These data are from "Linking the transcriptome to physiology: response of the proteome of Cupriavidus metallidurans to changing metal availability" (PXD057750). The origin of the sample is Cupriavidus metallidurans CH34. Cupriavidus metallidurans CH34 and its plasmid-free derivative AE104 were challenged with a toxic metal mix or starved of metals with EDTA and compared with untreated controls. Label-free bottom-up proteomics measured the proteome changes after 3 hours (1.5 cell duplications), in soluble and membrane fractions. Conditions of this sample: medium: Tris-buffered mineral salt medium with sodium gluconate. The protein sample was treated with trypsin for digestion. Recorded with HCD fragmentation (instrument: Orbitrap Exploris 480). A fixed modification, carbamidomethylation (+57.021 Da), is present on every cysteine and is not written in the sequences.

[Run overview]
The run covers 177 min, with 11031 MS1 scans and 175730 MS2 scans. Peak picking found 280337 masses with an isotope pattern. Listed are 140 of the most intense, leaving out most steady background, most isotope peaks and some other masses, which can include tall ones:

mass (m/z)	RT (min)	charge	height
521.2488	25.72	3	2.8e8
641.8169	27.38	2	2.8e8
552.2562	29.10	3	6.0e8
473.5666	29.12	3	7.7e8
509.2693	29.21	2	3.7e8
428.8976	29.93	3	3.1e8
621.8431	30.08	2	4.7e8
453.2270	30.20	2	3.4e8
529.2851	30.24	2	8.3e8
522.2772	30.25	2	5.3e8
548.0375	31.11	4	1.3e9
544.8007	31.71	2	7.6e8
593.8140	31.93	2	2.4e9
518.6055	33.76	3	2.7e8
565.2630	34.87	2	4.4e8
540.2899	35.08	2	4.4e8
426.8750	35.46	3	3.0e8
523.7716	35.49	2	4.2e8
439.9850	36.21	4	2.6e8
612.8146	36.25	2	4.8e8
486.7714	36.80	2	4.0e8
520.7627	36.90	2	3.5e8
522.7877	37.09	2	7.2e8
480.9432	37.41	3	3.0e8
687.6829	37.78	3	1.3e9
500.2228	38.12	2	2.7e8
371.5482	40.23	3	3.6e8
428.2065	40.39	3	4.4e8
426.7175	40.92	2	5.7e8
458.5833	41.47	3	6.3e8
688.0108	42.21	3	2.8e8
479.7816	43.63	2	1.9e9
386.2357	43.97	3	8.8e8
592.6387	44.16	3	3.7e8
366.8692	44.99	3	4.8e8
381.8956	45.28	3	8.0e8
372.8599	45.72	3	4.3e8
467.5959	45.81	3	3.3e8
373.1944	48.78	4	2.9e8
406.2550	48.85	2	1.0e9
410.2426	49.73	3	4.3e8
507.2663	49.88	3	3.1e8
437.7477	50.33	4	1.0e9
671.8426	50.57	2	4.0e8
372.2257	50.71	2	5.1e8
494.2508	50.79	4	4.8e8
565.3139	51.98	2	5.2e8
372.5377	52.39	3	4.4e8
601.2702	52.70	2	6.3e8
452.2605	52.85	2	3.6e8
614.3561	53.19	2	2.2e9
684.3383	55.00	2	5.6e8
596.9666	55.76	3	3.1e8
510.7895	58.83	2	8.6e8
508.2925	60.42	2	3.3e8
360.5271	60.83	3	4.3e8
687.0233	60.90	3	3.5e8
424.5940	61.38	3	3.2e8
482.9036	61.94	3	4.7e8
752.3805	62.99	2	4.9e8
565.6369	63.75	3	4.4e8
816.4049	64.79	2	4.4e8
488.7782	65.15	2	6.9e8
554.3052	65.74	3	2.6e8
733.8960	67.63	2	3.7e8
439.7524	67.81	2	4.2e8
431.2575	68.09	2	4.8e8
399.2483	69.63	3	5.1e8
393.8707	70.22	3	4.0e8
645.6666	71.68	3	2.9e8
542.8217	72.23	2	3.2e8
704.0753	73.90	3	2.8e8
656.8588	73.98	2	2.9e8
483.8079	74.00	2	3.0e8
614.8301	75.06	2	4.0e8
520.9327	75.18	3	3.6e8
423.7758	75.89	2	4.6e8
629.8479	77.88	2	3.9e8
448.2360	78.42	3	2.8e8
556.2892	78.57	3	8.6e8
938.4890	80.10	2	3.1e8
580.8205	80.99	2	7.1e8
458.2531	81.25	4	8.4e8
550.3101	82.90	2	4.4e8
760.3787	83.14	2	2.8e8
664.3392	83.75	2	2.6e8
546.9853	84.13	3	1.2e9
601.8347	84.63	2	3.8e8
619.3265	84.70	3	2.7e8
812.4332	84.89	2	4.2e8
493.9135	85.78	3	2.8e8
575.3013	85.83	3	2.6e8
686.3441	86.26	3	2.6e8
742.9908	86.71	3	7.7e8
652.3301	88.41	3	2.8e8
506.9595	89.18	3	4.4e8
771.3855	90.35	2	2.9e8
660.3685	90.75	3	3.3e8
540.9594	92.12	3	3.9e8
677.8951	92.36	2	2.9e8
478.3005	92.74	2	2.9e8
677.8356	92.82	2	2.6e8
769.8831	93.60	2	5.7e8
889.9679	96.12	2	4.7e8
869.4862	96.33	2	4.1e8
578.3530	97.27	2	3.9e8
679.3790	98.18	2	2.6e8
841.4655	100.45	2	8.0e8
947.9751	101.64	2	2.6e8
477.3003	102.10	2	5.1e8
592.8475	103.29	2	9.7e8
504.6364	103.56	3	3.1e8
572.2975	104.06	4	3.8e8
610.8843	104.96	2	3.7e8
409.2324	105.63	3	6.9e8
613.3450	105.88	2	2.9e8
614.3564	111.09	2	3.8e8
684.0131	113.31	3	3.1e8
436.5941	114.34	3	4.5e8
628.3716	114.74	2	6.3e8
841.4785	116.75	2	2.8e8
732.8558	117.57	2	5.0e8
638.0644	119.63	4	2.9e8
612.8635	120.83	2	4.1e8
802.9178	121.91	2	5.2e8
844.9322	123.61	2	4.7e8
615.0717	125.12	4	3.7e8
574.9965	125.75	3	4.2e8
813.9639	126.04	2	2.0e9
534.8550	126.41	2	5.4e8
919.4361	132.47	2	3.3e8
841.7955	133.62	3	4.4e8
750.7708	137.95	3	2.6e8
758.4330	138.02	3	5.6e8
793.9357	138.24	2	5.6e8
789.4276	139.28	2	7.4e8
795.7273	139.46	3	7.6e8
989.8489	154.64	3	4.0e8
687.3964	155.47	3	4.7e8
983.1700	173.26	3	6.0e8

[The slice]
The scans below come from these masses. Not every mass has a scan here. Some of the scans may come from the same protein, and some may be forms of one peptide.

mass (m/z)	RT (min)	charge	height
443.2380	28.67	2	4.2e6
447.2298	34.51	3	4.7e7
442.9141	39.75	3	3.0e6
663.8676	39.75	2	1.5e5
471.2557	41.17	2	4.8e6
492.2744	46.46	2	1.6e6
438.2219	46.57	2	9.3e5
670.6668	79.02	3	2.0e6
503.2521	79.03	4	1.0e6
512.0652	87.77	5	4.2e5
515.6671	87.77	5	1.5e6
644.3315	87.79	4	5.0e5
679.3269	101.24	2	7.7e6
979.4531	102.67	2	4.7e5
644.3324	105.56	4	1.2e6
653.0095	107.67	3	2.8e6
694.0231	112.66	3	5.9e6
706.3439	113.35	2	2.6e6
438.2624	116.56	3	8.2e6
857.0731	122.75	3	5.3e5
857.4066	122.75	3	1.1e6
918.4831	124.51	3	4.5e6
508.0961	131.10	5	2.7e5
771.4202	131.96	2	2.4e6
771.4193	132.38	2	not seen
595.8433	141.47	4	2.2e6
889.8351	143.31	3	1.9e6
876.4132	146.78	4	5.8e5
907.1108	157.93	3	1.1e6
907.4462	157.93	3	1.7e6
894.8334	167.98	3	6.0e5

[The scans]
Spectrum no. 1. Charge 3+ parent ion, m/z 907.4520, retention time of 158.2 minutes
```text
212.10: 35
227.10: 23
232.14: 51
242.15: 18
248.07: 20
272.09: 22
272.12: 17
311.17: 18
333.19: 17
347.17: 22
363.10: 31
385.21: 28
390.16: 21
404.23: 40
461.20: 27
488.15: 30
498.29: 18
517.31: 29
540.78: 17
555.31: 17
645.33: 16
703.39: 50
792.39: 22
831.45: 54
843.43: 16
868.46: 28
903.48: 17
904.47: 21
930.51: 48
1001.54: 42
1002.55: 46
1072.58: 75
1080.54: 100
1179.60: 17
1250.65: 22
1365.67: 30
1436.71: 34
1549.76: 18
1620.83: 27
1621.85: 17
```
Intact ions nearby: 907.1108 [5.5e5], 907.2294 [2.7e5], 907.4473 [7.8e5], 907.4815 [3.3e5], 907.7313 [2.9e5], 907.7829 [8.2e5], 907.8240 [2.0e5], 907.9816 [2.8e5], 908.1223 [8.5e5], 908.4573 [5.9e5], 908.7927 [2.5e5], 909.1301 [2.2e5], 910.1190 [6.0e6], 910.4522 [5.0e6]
Candidates:
  LAPEYAFPTPCDDAVAAVQWLAASR selected as M+1 (90%)
From: Esterase/lipase (Rmet_3492, Q1LHL2)
Ions assigned:
242.15 internal AVA
333.19 y3
390.16 internal PEY
404.23 y4
461.20 internal APEY
488.15 internal PCDD
517.31 y5
645.33 b6
703.39 y6
792.39 b7
831.45 y7
930.51 y8
1001.54 y9
1002.55 y9 iso1
1072.58 y10

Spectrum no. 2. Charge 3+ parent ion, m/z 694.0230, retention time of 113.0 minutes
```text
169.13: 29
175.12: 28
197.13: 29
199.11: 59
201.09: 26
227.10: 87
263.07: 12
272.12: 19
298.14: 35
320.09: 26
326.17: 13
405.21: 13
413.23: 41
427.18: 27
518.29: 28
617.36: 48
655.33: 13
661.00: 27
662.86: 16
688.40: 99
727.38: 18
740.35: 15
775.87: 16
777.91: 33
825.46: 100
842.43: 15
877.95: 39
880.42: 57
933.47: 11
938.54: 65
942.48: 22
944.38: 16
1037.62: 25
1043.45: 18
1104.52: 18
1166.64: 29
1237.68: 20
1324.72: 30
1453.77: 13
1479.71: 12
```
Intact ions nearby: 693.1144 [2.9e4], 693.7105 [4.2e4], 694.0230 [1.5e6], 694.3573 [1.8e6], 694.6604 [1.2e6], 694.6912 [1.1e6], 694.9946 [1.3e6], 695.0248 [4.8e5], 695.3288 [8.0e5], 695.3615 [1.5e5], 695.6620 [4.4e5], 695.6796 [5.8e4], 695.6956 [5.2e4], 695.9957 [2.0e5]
Candidates:
  VPEAETESAEVLHAVLTER (99%)
From: DUF1853 family protein (Rmet_1398, Q1LNJ5)
Ions assigned:
169.13 a2
175.12 y1
197.13 b2
199.11 internal PE-CO
201.09 internal EA
227.10 internal PE
298.14 internal PEA
326.17 b3
405.21 y3
413.23 y7 2+
427.18 internal PEAE
518.29 y4
617.36 y5
661.00 y18 3+
662.86 y12 2+
688.40 y6
727.38 y13 2+
777.91 y14 2+
825.46 y7
842.43 y15 2+
877.95 y16 2+
933.47 y17-H2O 2+
938.54 y8
942.48 y17 2+
1037.62 y9
1043.45 b10
1166.64 y10
1237.68 y11
1324.72 y12
1453.77 y13

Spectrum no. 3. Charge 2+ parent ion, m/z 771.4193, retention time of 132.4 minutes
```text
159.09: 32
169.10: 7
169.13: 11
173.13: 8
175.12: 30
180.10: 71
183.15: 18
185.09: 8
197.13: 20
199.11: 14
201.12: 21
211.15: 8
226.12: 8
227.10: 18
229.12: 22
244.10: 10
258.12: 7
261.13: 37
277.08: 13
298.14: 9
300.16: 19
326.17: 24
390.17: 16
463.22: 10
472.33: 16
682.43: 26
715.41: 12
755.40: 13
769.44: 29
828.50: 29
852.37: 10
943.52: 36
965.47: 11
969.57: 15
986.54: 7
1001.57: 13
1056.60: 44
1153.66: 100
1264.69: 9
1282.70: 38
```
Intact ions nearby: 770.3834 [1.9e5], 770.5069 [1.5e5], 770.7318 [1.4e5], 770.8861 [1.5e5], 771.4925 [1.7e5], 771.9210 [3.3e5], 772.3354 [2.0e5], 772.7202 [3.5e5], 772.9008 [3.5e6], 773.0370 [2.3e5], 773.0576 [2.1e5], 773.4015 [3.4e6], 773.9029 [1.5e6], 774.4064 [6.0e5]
Candidates:
  DLAWSSLSPPLLSR (99%)
From: DUF1853 family protein (Rmet_1398, Q1LNJ5)
Ions assigned:
159.09 Imm-W
175.12 y1
201.12 a2
229.12 b2
300.16 b3
682.43 y6
769.44 y7
969.57 y9
1056.60 y10

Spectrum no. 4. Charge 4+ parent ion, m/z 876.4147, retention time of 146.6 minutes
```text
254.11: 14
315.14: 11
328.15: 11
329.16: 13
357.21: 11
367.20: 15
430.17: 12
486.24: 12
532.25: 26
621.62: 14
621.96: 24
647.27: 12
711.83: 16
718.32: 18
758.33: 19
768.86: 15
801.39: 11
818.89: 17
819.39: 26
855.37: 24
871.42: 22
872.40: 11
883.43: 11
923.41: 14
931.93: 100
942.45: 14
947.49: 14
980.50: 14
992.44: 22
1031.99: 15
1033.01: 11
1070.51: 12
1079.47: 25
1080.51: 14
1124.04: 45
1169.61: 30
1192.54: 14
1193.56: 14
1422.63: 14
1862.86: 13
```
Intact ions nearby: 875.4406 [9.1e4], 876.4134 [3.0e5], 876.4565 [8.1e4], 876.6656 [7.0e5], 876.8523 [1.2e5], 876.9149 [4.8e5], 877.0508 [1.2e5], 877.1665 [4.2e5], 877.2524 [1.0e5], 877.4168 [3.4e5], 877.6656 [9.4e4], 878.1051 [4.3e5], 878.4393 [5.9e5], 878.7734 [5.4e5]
Candidates:
  AAWQDWLAQADPSSLPETITELSHHADANDGR (99%)
From: DUF1853 family protein (Rmet_1398, Q1LNJ5)
Ions assigned:
315.14 y6-H2O 2+
328.15 internal PET
329.16 b3
430.17 internal WQD
532.25 y5
621.62 y17 3+
621.96 y17 3+ iso1
647.27 y6
711.83 y13 2+
718.32 y7
758.33 b6
818.89 y15 2+
819.39 y15 2+ iso1
855.37 y8
871.42 b7
923.41 y17-NH3 2+
931.93 y17 2+
942.45 b8
992.44 y9
1031.99 y19 2+
1070.51 b9
1079.47 y10
1124.04 y21 2+
1192.54 y11
1422.63 y13
1862.86 y17

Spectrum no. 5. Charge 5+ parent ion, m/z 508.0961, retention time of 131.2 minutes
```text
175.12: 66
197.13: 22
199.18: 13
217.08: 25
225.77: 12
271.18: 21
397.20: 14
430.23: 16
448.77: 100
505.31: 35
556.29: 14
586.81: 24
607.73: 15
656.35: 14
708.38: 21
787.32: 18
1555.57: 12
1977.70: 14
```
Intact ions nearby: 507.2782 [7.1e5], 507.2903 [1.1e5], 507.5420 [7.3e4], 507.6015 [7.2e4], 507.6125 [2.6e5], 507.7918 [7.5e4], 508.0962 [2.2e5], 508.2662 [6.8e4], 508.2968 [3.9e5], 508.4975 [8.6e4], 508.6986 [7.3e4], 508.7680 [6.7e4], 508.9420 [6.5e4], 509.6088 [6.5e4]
Candidates:
  LLHFALDHAPGIELLAANVPIRR (60%)
From: DUF1853 family protein (Rmet_1398, Q1LNJ5), if the peptide is right
Ions assigned:
175.12 y1
197.13 internal VP
199.18 a2
271.18 y4 2+
448.77 y8 2+
505.31 y9 2+
586.81 b11 2+

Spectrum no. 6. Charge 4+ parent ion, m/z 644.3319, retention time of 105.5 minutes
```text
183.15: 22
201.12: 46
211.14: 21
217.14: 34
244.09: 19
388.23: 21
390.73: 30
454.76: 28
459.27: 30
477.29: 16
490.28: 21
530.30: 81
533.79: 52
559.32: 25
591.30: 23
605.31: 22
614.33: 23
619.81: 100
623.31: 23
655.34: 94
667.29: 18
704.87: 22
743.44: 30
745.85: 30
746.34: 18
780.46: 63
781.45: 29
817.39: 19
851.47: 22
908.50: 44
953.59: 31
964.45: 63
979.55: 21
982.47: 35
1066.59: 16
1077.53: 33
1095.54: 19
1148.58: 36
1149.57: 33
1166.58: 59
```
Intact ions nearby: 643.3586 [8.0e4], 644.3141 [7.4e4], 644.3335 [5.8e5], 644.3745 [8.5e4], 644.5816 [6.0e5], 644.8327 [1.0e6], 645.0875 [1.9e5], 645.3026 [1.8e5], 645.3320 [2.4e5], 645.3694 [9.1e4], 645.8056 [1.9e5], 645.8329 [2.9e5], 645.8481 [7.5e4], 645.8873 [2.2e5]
Candidates:
  ESLGVHPDFLAVAGDSAGAHLAAAAAR (99%)
From: Esterase/lipase (Rmet_3492, Q1LHL2)
Ions assigned:
201.12 internal SL
244.09 internal AGD
388.23 y4
390.73 y8 2+
454.76 y10 2+
459.27 y5
490.28 y11 2+
530.30 y6
533.79 y12 2+
591.30 y13 2+
605.31 b6-H2O
619.81 y14 2+
623.31 b6
655.34 y15 2+
704.87 y16 2+
780.46 y8
817.39 b8-H2O
851.47 y9
908.50 y10
964.45 b9-H2O
979.55 y11
982.47 b9
1066.59 y12
1077.53 b10-H2O
1095.54 b10
1148.58 b11-H2O
1166.58 b11

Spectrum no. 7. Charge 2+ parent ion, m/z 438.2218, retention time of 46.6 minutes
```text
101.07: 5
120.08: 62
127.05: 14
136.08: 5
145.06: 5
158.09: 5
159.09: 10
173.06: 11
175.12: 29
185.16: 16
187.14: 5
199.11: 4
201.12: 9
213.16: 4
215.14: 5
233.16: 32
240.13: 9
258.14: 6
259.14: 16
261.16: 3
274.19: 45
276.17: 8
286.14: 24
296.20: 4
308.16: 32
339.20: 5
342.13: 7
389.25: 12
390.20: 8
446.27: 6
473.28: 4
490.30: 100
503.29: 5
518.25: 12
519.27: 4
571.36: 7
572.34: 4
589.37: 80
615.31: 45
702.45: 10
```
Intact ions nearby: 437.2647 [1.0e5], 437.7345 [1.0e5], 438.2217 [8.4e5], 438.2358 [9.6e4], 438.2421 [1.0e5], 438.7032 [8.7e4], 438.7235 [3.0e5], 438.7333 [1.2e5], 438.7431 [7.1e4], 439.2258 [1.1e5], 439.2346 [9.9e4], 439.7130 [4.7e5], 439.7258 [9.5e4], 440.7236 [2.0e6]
Candidates:
  ADWLSGAR (65%)
From: DUF1853 family protein (Rmet_1398, Q1LNJ5), if the peptide is right
Ions assigned:
158.09 y1-NH3
159.09 Imm-W
175.12 y1
390.20 y4
503.29 y5
Looks chimeric with: GDIVTLTR [z=2] - b2 173.06, y2 276.17, b3 286.14, y3 389.25, y4 490.30, y5 589.37, y6 702.45

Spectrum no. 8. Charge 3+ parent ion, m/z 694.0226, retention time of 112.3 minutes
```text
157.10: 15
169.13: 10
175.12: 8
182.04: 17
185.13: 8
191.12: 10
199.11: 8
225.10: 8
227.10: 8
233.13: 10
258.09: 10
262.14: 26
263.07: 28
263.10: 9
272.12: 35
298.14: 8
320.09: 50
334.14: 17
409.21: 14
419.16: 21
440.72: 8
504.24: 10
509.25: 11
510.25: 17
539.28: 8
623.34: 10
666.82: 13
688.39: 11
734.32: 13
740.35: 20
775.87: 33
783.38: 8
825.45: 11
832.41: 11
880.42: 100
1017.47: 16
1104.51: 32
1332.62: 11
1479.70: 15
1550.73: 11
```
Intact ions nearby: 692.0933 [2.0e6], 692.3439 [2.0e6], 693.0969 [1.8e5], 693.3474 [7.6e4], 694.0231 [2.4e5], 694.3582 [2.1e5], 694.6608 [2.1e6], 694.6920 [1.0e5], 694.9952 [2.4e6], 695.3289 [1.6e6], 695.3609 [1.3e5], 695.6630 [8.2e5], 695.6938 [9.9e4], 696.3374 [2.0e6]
The same precursor as scan 2. Recurring here: that scan's y1, y6 and y7.
Candidates:
  VPEAETESAEVLHAVLTER (60%)
From: DUF1853 family protein (Rmet_1398, Q1LNJ5), if the peptide is right
Ions assigned:
169.13 a2
175.12 y1
688.39 y6
825.45 y7
Looks chimeric with: VGDM(+15.99)IAFDISHPCLTFDK [z=3] - b2 157.10, y2 262.14, b3 272.12, y3 409.21, b4 419.16, y4 510.25, y5 623.34, y6 783.38, y7 880.42, y9 1104.51, y11 1332.62, y12 1479.70, y13 1550.73

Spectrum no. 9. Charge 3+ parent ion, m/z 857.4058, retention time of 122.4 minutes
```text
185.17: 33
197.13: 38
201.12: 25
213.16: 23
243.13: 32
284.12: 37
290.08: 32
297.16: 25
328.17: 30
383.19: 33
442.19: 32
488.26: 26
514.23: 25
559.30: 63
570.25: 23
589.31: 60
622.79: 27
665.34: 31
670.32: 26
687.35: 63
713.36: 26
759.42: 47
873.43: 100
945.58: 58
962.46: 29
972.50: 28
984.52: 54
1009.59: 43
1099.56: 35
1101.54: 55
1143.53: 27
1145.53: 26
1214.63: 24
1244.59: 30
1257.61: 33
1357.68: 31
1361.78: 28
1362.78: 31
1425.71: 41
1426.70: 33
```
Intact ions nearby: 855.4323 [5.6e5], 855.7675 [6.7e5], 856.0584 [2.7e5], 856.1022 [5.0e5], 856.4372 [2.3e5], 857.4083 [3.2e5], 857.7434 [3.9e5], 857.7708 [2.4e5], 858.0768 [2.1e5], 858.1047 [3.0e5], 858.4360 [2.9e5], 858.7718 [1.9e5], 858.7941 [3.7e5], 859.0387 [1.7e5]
Candidates:
  DAPVMVCELEPAGTDQPGIWVER selected as M+1 (90%)
From: DUF1853 family protein (Rmet_1398, Q1LNJ5)
Ions assigned:
284.12 b3
328.17 internal PVM
383.19 b4
442.19 internal TDQP
514.23 b5
570.25 internal PAGTDQ
589.31 y4
713.36 y13 2+
759.42 y6
984.52 y8
1099.56 y9
1143.53 y20 2+
1257.61 y11
1425.71 y13

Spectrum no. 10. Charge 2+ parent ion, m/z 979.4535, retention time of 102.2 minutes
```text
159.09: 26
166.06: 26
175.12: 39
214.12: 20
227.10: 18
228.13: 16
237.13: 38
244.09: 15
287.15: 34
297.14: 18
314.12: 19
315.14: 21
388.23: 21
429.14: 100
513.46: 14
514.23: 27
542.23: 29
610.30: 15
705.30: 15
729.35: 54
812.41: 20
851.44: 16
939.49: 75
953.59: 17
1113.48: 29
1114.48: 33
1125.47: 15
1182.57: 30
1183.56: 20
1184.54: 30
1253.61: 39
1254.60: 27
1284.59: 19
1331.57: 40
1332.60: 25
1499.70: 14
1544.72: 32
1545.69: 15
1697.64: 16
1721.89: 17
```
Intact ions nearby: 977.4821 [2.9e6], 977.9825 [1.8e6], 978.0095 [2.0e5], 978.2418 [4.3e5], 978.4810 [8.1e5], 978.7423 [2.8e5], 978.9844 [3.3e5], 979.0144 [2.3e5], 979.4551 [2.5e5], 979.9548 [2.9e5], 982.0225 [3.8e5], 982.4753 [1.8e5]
Candidates:
  (-17.03)-QMADLYANEPIPEDAAAR (99%)
From: Esterase/lipase (Rmet_3492, Q1LHL2)
Ions assigned:
175.12 y1
214.12 internal AAA
314.12 b3
388.23 y4
429.14 b4
542.23 b5
705.30 b6
729.35 y7
939.49 y9
1182.57 y11
1253.61 y12

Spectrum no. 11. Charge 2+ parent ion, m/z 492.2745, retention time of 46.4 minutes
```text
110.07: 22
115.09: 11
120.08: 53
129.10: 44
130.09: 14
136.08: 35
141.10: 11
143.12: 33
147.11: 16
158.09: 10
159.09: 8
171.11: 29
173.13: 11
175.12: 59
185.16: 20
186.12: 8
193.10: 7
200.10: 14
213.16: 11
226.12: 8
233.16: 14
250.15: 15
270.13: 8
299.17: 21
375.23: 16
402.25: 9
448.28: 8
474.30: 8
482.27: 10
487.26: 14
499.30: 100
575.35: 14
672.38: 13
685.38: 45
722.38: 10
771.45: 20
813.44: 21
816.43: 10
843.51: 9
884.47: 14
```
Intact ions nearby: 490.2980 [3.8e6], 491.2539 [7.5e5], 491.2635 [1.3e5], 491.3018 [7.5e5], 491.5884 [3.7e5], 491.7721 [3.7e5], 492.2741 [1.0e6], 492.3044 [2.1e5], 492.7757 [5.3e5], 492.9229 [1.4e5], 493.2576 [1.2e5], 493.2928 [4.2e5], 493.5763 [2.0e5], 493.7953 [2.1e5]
Candidates:
  VAQWPAGVR (99%)
From: DUF1853 family protein (Rmet_1398, Q1LNJ5)
Ions assigned:
143.12 a2
158.09 y1-NH3
159.09 Imm-W
171.11 b2
175.12 y1
200.10 internal AQ
226.12 internal PAG
250.15 y5 2+
299.17 b3
402.25 y4
482.27 y5-NH3
499.30 y5
685.38 y6
813.44 y7
884.47 y8

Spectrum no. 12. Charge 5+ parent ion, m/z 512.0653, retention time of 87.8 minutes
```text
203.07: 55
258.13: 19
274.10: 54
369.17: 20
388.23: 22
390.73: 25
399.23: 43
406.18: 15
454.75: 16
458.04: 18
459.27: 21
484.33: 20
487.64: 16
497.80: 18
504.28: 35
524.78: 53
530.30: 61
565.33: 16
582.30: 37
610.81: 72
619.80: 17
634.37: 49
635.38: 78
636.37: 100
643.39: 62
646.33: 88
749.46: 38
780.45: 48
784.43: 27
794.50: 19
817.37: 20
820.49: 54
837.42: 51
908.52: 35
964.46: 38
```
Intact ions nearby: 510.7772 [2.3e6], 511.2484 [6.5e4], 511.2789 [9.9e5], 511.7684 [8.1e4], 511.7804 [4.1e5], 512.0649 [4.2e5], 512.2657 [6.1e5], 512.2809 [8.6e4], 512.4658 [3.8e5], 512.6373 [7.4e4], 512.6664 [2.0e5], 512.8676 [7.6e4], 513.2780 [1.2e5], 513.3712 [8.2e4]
Candidates:
  ESLGVHPDFLAVAGDS(-18.01)AGAHLAAAAAR (35%)
From: Esterase/lipase (Rmet_3492, Q1LHL2), if the peptide is right
Ions assigned:
369.17 b4-H2O
388.23 y4
390.73 y8 2+
454.75 y10 2+
459.27 y5
524.78 y12 2+
530.30 y6
582.30 y13 2+
610.81 y14 2+
643.39 y7
646.33 y15 2+
780.45 y8
817.37 b8-H2O
908.52 y10
964.46 b9-H2O

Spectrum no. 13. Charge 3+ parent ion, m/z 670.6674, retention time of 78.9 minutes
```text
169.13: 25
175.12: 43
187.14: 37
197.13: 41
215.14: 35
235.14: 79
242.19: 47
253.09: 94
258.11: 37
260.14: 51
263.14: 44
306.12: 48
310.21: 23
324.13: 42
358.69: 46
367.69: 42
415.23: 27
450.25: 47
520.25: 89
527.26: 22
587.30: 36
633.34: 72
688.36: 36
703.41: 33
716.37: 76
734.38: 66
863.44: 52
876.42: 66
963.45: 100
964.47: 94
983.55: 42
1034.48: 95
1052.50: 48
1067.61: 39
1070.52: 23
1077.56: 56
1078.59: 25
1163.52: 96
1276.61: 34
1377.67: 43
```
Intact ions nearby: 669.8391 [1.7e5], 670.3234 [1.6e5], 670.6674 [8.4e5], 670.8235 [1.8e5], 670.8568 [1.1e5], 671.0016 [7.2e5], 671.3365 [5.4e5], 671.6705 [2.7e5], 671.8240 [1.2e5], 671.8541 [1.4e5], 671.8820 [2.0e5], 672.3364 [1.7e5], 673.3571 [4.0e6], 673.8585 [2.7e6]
Candidates:
  HDAPVITIEASGMTHGFAR (99%)
From: Esterase/lipase (Rmet_3492, Q1LHL2)
Ions assigned:
169.13 internal PV-CO
175.12 y1
187.14 internal IT-CO
197.13 internal PV
215.14 internal IT
253.09 b2
306.12 b3-H2O
310.21 internal PVI
324.13 b3
358.69 b7-H2O 2+
367.69 b7 2+
415.23 b8-H2O 2+
450.25 y4
520.25 b5
587.30 y5
633.34 b6
688.36 y6
716.37 b7-H2O
734.38 b7
876.42 y8
963.45 y9
1034.48 y10
1163.52 y11
1276.61 y12
1377.67 y13

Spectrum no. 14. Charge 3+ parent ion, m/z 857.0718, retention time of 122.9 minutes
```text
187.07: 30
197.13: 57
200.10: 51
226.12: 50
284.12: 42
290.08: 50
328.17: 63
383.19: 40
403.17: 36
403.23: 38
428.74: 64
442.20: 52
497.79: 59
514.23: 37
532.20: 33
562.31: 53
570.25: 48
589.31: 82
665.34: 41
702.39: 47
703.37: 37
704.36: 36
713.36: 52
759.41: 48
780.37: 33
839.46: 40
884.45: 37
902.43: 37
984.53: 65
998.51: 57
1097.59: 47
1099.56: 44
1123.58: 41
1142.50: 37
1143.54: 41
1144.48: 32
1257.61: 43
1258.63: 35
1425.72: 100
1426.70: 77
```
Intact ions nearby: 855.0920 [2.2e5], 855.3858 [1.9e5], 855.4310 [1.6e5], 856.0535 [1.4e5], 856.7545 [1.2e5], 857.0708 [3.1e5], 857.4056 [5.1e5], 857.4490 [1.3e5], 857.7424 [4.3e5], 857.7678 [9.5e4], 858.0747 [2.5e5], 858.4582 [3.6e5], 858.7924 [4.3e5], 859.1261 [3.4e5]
Candidates:
  DAPVMVCELEPAGTDQPGIWVER (99%)
From: DUF1853 family protein (Rmet_1398, Q1LNJ5)
Ions assigned:
187.07 b2
197.13 internal PV
226.12 internal QP
284.12 b3
290.08 internal CE
328.17 internal PVM
383.19 b4
403.17 internal CEL
403.23 y3
428.74 y7 2+
442.20 internal TDQP
514.23 b5
532.20 internal CELE
570.25 internal PAGTDQ
589.31 y4
702.39 y5
704.36 y13-H2O 2+
713.36 y13 2+
759.41 y6
839.46 y7-NH3
984.53 y8
1099.56 y9
1143.54 y20 2+
1144.48 b10
1257.61 y11
1425.72 y13

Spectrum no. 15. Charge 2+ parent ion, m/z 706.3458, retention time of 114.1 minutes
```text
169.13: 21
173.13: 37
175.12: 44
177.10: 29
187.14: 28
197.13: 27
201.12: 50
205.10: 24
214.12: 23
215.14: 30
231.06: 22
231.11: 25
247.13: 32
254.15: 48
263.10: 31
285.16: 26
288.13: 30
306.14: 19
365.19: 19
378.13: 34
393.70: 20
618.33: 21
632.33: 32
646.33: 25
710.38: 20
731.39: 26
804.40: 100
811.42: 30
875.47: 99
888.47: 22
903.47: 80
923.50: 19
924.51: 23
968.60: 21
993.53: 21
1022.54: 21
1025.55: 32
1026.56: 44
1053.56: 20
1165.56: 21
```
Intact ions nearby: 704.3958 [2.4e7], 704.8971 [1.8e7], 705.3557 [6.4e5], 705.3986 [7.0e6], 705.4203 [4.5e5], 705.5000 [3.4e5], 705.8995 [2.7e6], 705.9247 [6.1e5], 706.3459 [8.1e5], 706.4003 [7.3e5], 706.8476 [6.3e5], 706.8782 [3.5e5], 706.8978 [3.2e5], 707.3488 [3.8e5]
Candidates:
  RAAEAFTGVFDDL (90%)
From: Esterase/lipase (Rmet_3492, Q1LHL2)
Ions assigned:
247.13 y2
365.19 b7-H2O 2+
378.13 internal FDD
393.70 b8-H2O 2+
618.33 a6
646.33 b6
804.40 b8
875.47 a9
903.47 b9
1165.56 b11
Looks chimeric with: GFTLYVVGEGIEK [z=2] - b2 205.10, b3 306.14, y6 632.33, y7 731.39, y9 993.53

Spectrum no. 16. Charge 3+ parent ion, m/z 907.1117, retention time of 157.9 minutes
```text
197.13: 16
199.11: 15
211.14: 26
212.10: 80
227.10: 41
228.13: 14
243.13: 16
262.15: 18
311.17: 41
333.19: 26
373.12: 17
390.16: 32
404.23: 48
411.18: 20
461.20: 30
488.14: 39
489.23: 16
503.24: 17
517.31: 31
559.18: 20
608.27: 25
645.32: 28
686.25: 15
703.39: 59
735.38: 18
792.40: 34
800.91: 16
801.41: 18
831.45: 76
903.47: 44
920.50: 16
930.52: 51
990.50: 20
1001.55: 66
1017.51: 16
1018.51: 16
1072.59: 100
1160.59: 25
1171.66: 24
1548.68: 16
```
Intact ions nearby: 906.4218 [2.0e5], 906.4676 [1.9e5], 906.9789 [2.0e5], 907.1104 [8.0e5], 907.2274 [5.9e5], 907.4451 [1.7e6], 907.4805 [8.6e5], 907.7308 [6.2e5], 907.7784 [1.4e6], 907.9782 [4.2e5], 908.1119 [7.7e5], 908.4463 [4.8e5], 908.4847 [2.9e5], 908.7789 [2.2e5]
Candidates:
  LAPEYAFPTPCDDAVAAVQWLAASR (99%)
From: Esterase/lipase (Rmet_3492, Q1LHL2)
Ions assigned:
199.11 internal PT
227.10 internal PE
228.13 internal VQ
262.15 y2
333.19 y3
373.12 internal PCD
390.16 internal PEY
404.23 y4
461.20 internal APEY
488.14 internal PCDD
517.31 y5
559.18 internal PCDDA
608.27 internal PEYAF
645.32 b6
686.25 internal PTPCDD
703.39 y6
792.40 b7
831.45 y7
930.52 y8
1001.55 y9
1072.59 y10
1171.66 y11
1548.68 b14
Looks chimeric with: LPYDPIKDFAPITEVASVPNVLEVNPAFAQQNK [z=4] - b2 211.14, b4 489.23, y6 735.38, y8 903.47, y9 1017.51, b10 1160.59

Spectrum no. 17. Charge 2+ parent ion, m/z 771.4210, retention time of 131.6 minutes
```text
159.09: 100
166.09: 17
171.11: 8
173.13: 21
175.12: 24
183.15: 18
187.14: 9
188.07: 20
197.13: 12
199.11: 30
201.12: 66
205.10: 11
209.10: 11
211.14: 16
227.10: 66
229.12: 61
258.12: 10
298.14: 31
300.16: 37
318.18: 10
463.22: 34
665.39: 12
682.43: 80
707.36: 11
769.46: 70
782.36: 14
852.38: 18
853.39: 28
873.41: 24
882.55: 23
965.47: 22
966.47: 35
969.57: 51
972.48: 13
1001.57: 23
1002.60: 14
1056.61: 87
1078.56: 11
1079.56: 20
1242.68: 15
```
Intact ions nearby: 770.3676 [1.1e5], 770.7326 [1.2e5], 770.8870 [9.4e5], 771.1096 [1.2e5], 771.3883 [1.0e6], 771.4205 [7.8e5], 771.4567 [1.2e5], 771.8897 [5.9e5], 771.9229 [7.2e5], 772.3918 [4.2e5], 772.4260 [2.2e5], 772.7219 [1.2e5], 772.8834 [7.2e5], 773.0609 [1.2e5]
The same precursor as scan 3. Recurring here: that scan's b2, b3, y1, y6, y7, y9 and y10.
Candidates:
  DLAWSSLSPPLLSR (99%)
From: DUF1853 family protein (Rmet_1398, Q1LNJ5)
Ions assigned:
159.09 Imm-W
175.12 y1
183.15 internal PL-CO
201.12 a2
211.14 internal PL
229.12 b2
258.12 internal AW
300.16 b3
665.39 y6-NH3
682.43 y6
769.46 y7
882.55 y8
969.57 y9
1056.61 y10
1242.68 y11

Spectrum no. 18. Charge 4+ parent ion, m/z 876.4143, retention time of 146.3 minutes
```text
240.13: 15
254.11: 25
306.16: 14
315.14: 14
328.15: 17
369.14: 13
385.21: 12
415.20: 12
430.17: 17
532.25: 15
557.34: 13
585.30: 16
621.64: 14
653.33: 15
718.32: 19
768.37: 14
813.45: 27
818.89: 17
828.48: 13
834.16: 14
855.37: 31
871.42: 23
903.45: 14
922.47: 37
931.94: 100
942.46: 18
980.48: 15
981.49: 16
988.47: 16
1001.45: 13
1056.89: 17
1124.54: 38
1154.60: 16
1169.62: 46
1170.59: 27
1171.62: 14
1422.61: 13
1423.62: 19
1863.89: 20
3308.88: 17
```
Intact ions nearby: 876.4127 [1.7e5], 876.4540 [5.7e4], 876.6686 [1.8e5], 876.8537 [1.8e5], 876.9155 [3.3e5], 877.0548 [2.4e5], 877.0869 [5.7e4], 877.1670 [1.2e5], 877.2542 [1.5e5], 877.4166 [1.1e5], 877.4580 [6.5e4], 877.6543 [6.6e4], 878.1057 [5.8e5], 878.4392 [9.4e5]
The same precursor as scan 4 and at about the same time. Shared peaks include that scan's b8, y5, y7, y8, y13, y15 2+, y17 2+ and y17 3+.
Candidates:
  AAWQDWLAQADPSSLPETITELSHHADANDGR (90%)
From: DUF1853 family protein (Rmet_1398, Q1LNJ5)
Ions assigned:
315.14 y6-H2O 2+
328.15 internal PET
415.20 internal DWL
532.25 y5
621.64 y17 3+
718.32 y7
768.37 y14 2+
818.89 y15 2+
855.37 y8
871.42 b7
931.94 y17 2+
942.46 b8
988.47 y18 2+
1124.54 b10-NH3
1422.61 y13
1423.62 b13-NH3

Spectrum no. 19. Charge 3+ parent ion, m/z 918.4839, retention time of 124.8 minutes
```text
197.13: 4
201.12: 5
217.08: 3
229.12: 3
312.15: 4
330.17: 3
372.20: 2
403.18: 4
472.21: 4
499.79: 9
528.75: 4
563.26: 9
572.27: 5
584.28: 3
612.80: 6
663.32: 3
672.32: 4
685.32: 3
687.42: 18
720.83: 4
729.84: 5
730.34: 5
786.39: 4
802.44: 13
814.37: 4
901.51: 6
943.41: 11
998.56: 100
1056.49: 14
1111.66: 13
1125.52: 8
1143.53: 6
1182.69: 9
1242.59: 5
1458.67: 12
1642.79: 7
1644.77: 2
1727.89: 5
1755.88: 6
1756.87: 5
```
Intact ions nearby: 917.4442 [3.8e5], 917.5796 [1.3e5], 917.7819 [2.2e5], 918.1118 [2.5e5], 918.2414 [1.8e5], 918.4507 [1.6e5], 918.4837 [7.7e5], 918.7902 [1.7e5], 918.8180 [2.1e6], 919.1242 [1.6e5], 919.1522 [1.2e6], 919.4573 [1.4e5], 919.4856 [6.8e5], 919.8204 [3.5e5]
Candidates:
  SRQPDTEEISVTDLAIPVDGAALTVR (99%)
From: Esterase/lipase (Rmet_3492, Q1LHL2)
Ions assigned:
197.13 internal PV
201.12 internal IS
217.08 internal DT
229.12 internal DL
312.15 internal PVD
330.17 internal EIS
372.20 b3
403.18 internal SVTD
472.21 b8 2+
499.79 y10 2+
528.75 b9 2+
563.26 b10-H2O 2+
572.27 b10 2+
584.28 b5
612.80 b11-H2O 2+
663.32 b12-H2O 2+
672.32 b12 2+
687.42 y7
720.83 b13-H2O 2+
729.84 b13 2+
730.34 b13 2+ iso1
802.44 y8
814.37 b7
901.51 y9
943.41 b8
998.56 y10
1056.49 b9
1111.66 y11
1125.52 b10-H2O
1143.53 b10
1182.69 y12
1242.59 b11
1458.67 b13
1642.79 b15
1727.89 a16
1755.88 b16

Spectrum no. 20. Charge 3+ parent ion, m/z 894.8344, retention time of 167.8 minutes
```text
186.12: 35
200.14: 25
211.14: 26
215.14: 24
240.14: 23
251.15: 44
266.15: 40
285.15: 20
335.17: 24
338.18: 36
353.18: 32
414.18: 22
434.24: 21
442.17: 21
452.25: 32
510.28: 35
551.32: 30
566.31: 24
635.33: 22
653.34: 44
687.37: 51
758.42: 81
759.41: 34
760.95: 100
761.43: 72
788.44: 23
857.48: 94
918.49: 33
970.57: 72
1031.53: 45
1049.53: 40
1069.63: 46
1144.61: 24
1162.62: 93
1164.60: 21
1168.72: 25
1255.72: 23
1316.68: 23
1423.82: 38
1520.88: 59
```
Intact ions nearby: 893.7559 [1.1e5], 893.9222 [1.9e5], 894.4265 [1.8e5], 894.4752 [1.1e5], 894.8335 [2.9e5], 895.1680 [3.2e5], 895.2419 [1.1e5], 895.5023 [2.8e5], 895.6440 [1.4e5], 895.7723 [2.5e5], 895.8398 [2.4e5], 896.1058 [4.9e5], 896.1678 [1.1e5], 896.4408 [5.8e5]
Candidates:
  IHLMASPPAMLPPASVVLVAANDVLR (99%)
From: Esterase/lipase (Rmet_3492, Q1LHL2)
Ions assigned:
211.14 internal LP
251.15 b2
266.15 internal PPA
353.18 internal ASPP
452.25 internal PPASV
551.32 internal PPASVV
566.31 b5
635.33 b6-H2O
653.34 b6
687.37 y6
758.42 y7
760.95 y15 2+
857.48 y8
918.49 b9
970.57 y9
1031.53 b10-H2O
1049.53 b10
1069.63 y10
1144.61 b11-H2O
1162.62 b11
1168.72 y11
1255.72 y12
1423.82 y14
1520.88 y15

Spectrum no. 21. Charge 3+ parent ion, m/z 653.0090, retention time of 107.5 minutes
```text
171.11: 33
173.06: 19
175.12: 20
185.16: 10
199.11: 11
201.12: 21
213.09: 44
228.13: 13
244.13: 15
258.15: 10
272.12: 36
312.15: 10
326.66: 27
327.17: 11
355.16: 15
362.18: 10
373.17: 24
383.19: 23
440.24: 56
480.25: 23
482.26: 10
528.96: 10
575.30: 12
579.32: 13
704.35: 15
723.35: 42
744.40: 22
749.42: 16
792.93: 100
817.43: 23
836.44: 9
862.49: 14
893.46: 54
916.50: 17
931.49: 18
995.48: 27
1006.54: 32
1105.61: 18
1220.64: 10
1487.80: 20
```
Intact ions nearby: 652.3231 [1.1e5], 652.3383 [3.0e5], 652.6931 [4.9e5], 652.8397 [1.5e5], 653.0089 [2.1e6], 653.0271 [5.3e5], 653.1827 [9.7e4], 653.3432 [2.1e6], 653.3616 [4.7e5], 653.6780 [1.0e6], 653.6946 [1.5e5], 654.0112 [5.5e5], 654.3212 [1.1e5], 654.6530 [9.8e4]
Candidates:
  DGVTPPGLDVLGIAPDHQR (99%)
From: DUF1853 family protein (Rmet_1398, Q1LNJ5)
Ions assigned:
171.11 internal GL
173.06 b2
175.12 y1
199.11 internal TP
201.12 internal VT
213.09 internal PD
244.13 a3
258.15 internal GVT
272.12 b3
326.66 y5 2+
355.16 b4-H2O
362.18 y6 2+
373.17 b4
383.19 internal PGLD
440.24 y3
480.25 internal PPGLD
482.26 internal PGLDV
579.32 internal PPGLDV
723.35 y6
744.40 y14 2+
792.93 y15 2+
836.44 y7
893.46 y8
1006.54 y9
1105.61 y10
1220.64 y11
1487.80 y14
Looks chimeric with: VQLQTTQGAIVIELDAEK [z=3] - b2 228.13, y5 575.30, y6 704.35, y7 817.43, y8 916.50

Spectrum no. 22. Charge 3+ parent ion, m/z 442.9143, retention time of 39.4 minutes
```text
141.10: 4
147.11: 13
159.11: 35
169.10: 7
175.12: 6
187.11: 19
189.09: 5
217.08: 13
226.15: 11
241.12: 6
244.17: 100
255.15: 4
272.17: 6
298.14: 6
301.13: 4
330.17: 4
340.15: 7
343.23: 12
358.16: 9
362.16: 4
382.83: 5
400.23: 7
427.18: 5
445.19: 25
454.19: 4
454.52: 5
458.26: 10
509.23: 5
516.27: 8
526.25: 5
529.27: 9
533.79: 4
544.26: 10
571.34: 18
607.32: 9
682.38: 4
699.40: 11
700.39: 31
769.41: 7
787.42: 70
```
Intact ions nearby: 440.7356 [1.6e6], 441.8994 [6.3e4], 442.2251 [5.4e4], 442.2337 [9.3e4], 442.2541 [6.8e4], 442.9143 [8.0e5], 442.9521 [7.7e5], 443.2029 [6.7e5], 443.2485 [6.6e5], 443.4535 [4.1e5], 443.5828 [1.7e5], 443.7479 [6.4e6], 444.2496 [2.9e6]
Candidates:
  LFRPANVEQPR (90%)
From: Esterase/lipase (Rmet_3492, Q1LHL2)
Ions assigned:
175.12 y1
255.15 y2-NH3
272.17 y2
400.23 y3
529.27 y4
533.79 y9 2+
607.32 y10 2+
699.40 b6
Looks chimeric with: VSELDVPK [z=2] - y1 147.11, b2 187.11, y2 244.17, y3 343.23, y4 458.26, b5 544.26, y5 571.34, y6 700.39, y7 787.42

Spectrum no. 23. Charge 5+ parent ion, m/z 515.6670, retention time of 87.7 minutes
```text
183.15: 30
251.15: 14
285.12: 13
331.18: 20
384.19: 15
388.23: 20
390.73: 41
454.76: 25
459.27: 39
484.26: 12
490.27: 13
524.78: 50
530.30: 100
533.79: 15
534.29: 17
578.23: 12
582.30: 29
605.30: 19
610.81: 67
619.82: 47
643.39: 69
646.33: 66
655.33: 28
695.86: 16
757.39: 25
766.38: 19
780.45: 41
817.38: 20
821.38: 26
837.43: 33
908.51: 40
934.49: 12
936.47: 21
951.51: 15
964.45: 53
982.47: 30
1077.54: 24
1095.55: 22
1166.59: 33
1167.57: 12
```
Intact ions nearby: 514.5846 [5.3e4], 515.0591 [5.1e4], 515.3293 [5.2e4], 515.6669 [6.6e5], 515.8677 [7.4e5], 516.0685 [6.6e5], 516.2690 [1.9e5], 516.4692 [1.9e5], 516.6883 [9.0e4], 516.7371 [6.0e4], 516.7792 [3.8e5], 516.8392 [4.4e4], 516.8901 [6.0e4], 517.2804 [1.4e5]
The same neutral mass as scan 6, at another charge, but 18 min earlier. Recurring here: scan 6's y8, y8 2+, y10, y10 2+, y11 2+, y12 2+, y14 2+ and y15 2+.
Candidates:
  ESLGVHPDFLAVAGDSAGAHLAAAAAR (99%)
From: Esterase/lipase (Rmet_3492, Q1LHL2)
Ions assigned:
251.15 internal HL
388.23 y4
390.73 y8 2+
454.76 y10 2+
459.27 y5
490.27 y11 2+
524.78 y12-H2O 2+
530.30 y6
533.79 y12 2+
582.30 y13-H2O 2+
605.30 b6-H2O
610.81 y14-H2O 2+
619.82 y14 2+
643.39 y7
646.33 y15-H2O 2+
655.33 y15 2+
695.86 y16-H2O 2+
780.45 y8
817.38 b8-H2O
908.51 y10
964.45 b9-H2O
982.47 b9
1077.54 b10-H2O
1095.55 b10
1166.59 b11

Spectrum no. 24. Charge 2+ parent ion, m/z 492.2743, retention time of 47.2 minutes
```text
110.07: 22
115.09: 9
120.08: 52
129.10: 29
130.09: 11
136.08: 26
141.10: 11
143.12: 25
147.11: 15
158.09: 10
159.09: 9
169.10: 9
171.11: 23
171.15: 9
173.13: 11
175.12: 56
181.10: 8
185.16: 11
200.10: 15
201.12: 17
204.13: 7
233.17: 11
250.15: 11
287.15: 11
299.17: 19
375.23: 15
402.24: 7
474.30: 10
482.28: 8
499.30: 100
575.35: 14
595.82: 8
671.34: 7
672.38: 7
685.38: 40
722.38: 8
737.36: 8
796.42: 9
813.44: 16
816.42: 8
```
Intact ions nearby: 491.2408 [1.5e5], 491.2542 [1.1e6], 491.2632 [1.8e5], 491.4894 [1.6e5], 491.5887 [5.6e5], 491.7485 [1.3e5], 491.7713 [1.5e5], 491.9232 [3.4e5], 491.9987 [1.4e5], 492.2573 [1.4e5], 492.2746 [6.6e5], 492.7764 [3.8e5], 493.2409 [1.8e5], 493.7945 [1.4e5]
The same precursor as scan 11. The peaks in common include scan 11's b2, b3, y1, y4, y5, y5 2+, y6 and y7.
Candidates:
  VAQWPAGVR (99%)
From: DUF1853 family protein (Rmet_1398, Q1LNJ5)
Ions assigned:
141.10 internal PA-CO
143.12 a2
158.09 y1-NH3
159.09 Imm-W
169.10 internal PA
171.11 b2
175.12 y1
200.10 internal AQ
250.15 y5 2+
299.17 b3
402.24 y4
499.30 y5
685.38 y6
796.42 y7-NH3
813.44 y7

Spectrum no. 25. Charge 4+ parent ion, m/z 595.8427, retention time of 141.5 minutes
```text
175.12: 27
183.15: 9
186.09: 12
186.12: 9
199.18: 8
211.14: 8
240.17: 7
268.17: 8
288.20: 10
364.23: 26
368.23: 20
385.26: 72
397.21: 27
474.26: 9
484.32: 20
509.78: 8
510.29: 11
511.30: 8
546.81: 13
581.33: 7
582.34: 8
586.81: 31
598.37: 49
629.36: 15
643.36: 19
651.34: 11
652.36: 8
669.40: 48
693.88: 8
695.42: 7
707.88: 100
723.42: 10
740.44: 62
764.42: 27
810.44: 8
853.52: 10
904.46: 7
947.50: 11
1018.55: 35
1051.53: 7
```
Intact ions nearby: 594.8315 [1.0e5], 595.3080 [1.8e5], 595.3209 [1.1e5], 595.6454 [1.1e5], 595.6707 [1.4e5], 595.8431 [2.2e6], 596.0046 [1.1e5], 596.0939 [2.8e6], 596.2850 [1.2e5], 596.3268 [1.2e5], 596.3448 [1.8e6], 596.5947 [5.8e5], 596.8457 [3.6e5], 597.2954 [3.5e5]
Candidates:
  LLHFALDHAPGIELLAANVPIR (99%)
From: DUF1853 family protein (Rmet_1398, Q1LNJ5)
Ions assigned:
175.12 y1
183.15 internal PI-CO
186.09 internal AN
199.18 a2
211.14 internal PI
268.17 internal PGI
288.20 y2
364.23 b3
368.23 y3-NH3
385.26 y3
397.21 internal PGIE
474.26 b8 2+
484.32 y4
509.78 b9 2+
511.30 b4
582.34 b5
586.81 b11 2+
598.37 y5
643.36 b12 2+
669.40 y6
695.42 b6
707.88 b13 2+
723.42 y7-NH3
740.44 y7
764.42 b14 2+
810.44 b7
853.52 y8
947.50 b8
1018.55 b9

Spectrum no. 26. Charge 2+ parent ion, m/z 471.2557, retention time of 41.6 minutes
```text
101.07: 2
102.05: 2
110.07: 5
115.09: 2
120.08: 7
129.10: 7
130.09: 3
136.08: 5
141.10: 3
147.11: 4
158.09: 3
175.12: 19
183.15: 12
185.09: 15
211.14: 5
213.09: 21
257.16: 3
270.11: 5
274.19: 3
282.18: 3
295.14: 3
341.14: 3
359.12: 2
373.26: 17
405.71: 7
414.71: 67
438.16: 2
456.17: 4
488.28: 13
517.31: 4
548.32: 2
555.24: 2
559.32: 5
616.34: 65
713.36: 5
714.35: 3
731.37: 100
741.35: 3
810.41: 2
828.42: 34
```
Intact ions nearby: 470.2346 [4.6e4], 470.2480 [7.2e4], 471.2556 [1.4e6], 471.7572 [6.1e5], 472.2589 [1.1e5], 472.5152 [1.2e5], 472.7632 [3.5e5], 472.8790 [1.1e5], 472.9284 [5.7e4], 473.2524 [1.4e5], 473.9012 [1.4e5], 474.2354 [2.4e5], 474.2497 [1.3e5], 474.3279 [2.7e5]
Candidates:
  LPDGADVVR (99%)
From: DUF1853 family protein (Rmet_1398, Q1LNJ5)
Ions assigned:
158.09 y1-NH3
175.12 y1
183.15 a2
185.09 internal PD-CO
211.14 b2
213.09 internal PD
257.16 y2-NH3
270.11 internal PDG
274.19 y2
341.14 internal PDGA
359.12 internal DGAD
373.26 y3
405.71 y8-H2O 2+
414.71 y8 2+
456.17 internal PDGAD
488.28 y4
555.24 internal PDGADV
559.32 y5
616.34 y6
713.36 y7-H2O
714.35 y7-NH3
731.37 y7
810.41 y8-H2O
828.42 y8

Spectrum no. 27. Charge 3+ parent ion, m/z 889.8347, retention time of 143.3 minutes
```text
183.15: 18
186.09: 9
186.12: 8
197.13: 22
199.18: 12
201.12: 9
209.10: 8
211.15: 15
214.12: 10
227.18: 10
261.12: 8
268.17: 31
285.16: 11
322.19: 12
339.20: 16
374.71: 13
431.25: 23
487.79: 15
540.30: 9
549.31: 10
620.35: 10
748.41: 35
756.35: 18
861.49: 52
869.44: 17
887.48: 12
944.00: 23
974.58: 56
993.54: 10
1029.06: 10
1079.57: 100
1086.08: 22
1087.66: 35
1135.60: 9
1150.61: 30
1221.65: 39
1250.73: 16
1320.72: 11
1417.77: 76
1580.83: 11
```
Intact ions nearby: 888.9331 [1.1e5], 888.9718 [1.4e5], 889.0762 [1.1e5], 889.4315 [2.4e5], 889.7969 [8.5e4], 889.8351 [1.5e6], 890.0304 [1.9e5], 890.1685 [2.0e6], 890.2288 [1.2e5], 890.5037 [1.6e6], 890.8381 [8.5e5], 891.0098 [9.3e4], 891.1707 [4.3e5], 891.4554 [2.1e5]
Candidates:
  AHIVQAQLLIYPVAAPLLTTESYR (99%)
From: Esterase/lipase (Rmet_3492, Q1LHL2)
Ions assigned:
183.15 internal PL-CO
197.13 internal PV
199.18 internal LL-CO
209.10 b2
211.15 internal PL
227.18 internal LL
261.12 internal YP
268.17 internal PVA
322.19 b3
339.20 internal PVAA
374.71 b7 2+
431.25 b8 2+
487.79 b9 2+
540.30 y9 2+
549.31 b5
620.35 b6
748.41 b7
756.35 y6
861.49 b8
869.44 y7
974.58 b9
1079.57 y9
1087.66 b10
1150.61 y10
1221.65 y11
1250.73 b11
1320.72 y12
1417.77 y13
1580.83 y14

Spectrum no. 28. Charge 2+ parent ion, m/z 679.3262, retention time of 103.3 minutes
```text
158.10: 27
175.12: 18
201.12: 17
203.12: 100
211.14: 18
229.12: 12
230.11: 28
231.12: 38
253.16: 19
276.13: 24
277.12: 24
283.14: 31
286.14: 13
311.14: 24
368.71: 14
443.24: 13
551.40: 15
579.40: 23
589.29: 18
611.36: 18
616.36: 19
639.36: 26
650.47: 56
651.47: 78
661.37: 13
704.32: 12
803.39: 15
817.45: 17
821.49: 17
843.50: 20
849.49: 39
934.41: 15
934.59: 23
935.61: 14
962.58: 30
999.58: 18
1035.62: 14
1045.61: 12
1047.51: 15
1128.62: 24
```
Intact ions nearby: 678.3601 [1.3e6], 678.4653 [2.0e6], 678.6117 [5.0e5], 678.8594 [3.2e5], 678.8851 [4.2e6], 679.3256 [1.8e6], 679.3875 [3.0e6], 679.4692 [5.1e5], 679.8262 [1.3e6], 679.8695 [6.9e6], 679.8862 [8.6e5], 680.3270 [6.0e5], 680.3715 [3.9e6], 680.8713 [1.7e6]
Candidates:
  FYLMVDGIEDR (99%)
From: DUF1853 family protein (Rmet_1398, Q1LNJ5)
Ions assigned:
175.12 y1
283.14 a2
311.14 b2
589.29 y5
704.32 y6
803.39 y7
1047.51 y9

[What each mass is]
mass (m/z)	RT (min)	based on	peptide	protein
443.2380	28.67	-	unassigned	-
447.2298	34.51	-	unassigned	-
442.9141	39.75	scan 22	LFRPANVEQPR	Esterase/lipase (Q1LHL2)
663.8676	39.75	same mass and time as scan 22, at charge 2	LFRPANVEQPR	Esterase/lipase (Q1LHL2)
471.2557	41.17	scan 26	LPDGADVVR	DUF1853 family protein (Q1LNJ5)
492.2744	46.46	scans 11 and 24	VAQWPAGVR	DUF1853 family protein (Q1LNJ5)
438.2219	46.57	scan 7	ADWLSGAR (uncertain)	DUF1853 family protein (Q1LNJ5), if the peptide is right
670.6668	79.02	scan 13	HDAPVITIEASGMTHGFAR	Esterase/lipase (Q1LHL2)
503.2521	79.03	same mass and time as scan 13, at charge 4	HDAPVITIEASGMTHGFAR	Esterase/lipase (Q1LHL2)
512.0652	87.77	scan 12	ESLGVHPDFLAVAGDS(-18.01)AGAHLAAAAAR (only a guess)	Esterase/lipase (Q1LHL2), if the peptide is right
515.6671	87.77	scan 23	ESLGVHPDFLAVAGDSAGAHLAAAAAR	Esterase/lipase (Q1LHL2)
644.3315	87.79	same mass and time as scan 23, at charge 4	ESLGVHPDFLAVAGDSAGAHLAAAAAR	Esterase/lipase (Q1LHL2)
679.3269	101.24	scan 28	FYLMVDGIEDR	DUF1853 family protein (Q1LNJ5)
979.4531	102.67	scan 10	(-17.03)-QMADLYANEPIPEDAAAR	Esterase/lipase (Q1LHL2)
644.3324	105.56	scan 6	ESLGVHPDFLAVAGDSAGAHLAAAAAR	Esterase/lipase (Q1LHL2)
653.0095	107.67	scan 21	DGVTPPGLDVLGIAPDHQR	DUF1853 family protein (Q1LNJ5)
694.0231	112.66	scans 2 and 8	VPEAETESAEVLHAVLTER	DUF1853 family protein (Q1LNJ5)
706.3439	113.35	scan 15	RAAEAFTGVFDDL	Esterase/lipase (Q1LHL2)
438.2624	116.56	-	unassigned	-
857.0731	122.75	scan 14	DAPVMVCELEPAGTDQPGIWVER	DUF1853 family protein (Q1LNJ5)
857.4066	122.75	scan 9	DAPVMVCELEPAGTDQPGIWVER selected as M+1	DUF1853 family protein (Q1LNJ5)
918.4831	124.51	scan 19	SRQPDTEEISVTDLAIPVDGAALTVR	Esterase/lipase (Q1LHL2)
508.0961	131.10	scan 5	LLHFALDHAPGIELLAANVPIRR (uncertain)	DUF1853 family protein (Q1LNJ5), if the peptide is right
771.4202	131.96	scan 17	DLAWSSLSPPLLSR	DUF1853 family protein (Q1LNJ5)
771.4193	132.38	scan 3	DLAWSSLSPPLLSR	DUF1853 family protein (Q1LNJ5)
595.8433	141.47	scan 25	LLHFALDHAPGIELLAANVPIR	DUF1853 family protein (Q1LNJ5)
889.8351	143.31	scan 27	AHIVQAQLLIYPVAAPLLTTESYR	Esterase/lipase (Q1LHL2)
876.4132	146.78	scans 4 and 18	AAWQDWLAQADPSSLPETITELSHHADANDGR	DUF1853 family protein (Q1LNJ5)
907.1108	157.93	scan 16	LAPEYAFPTPCDDAVAAVQWLAASR	Esterase/lipase (Q1LHL2)
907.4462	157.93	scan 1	LAPEYAFPTPCDDAVAAVQWLAASR selected as M+1	Esterase/lipase (Q1LHL2)
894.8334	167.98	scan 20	IHLMASPPAMLPPASVVLVAANDVLR	Esterase/lipase (Q1LHL2)

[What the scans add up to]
- Scans 1, 6, 10, 13, 15, 16, 19, 20, 22, 23 and 27: 9 peptides of Esterase/lipase (Rmet_3492, Q1LHL2). These scans cover residues 13-30, 41-77, 117-168, 176-199, 236-261, 274-292 and 306-318 of its 318 residues. Scan 12 may belong here too.
- Scans 2, 3, 4, 9, 11, 14, 17, 18, 21, 24, 25, 26 and 28: 9 peptides of DUF1853 family protein (Rmet_1398, Q1LNJ5). These scans cover residues 39-102, 113-134, 168-178, 237-255, 295-313 and 326-348 of its 369 residues. Scans 5, 7 and 8 may belong here too.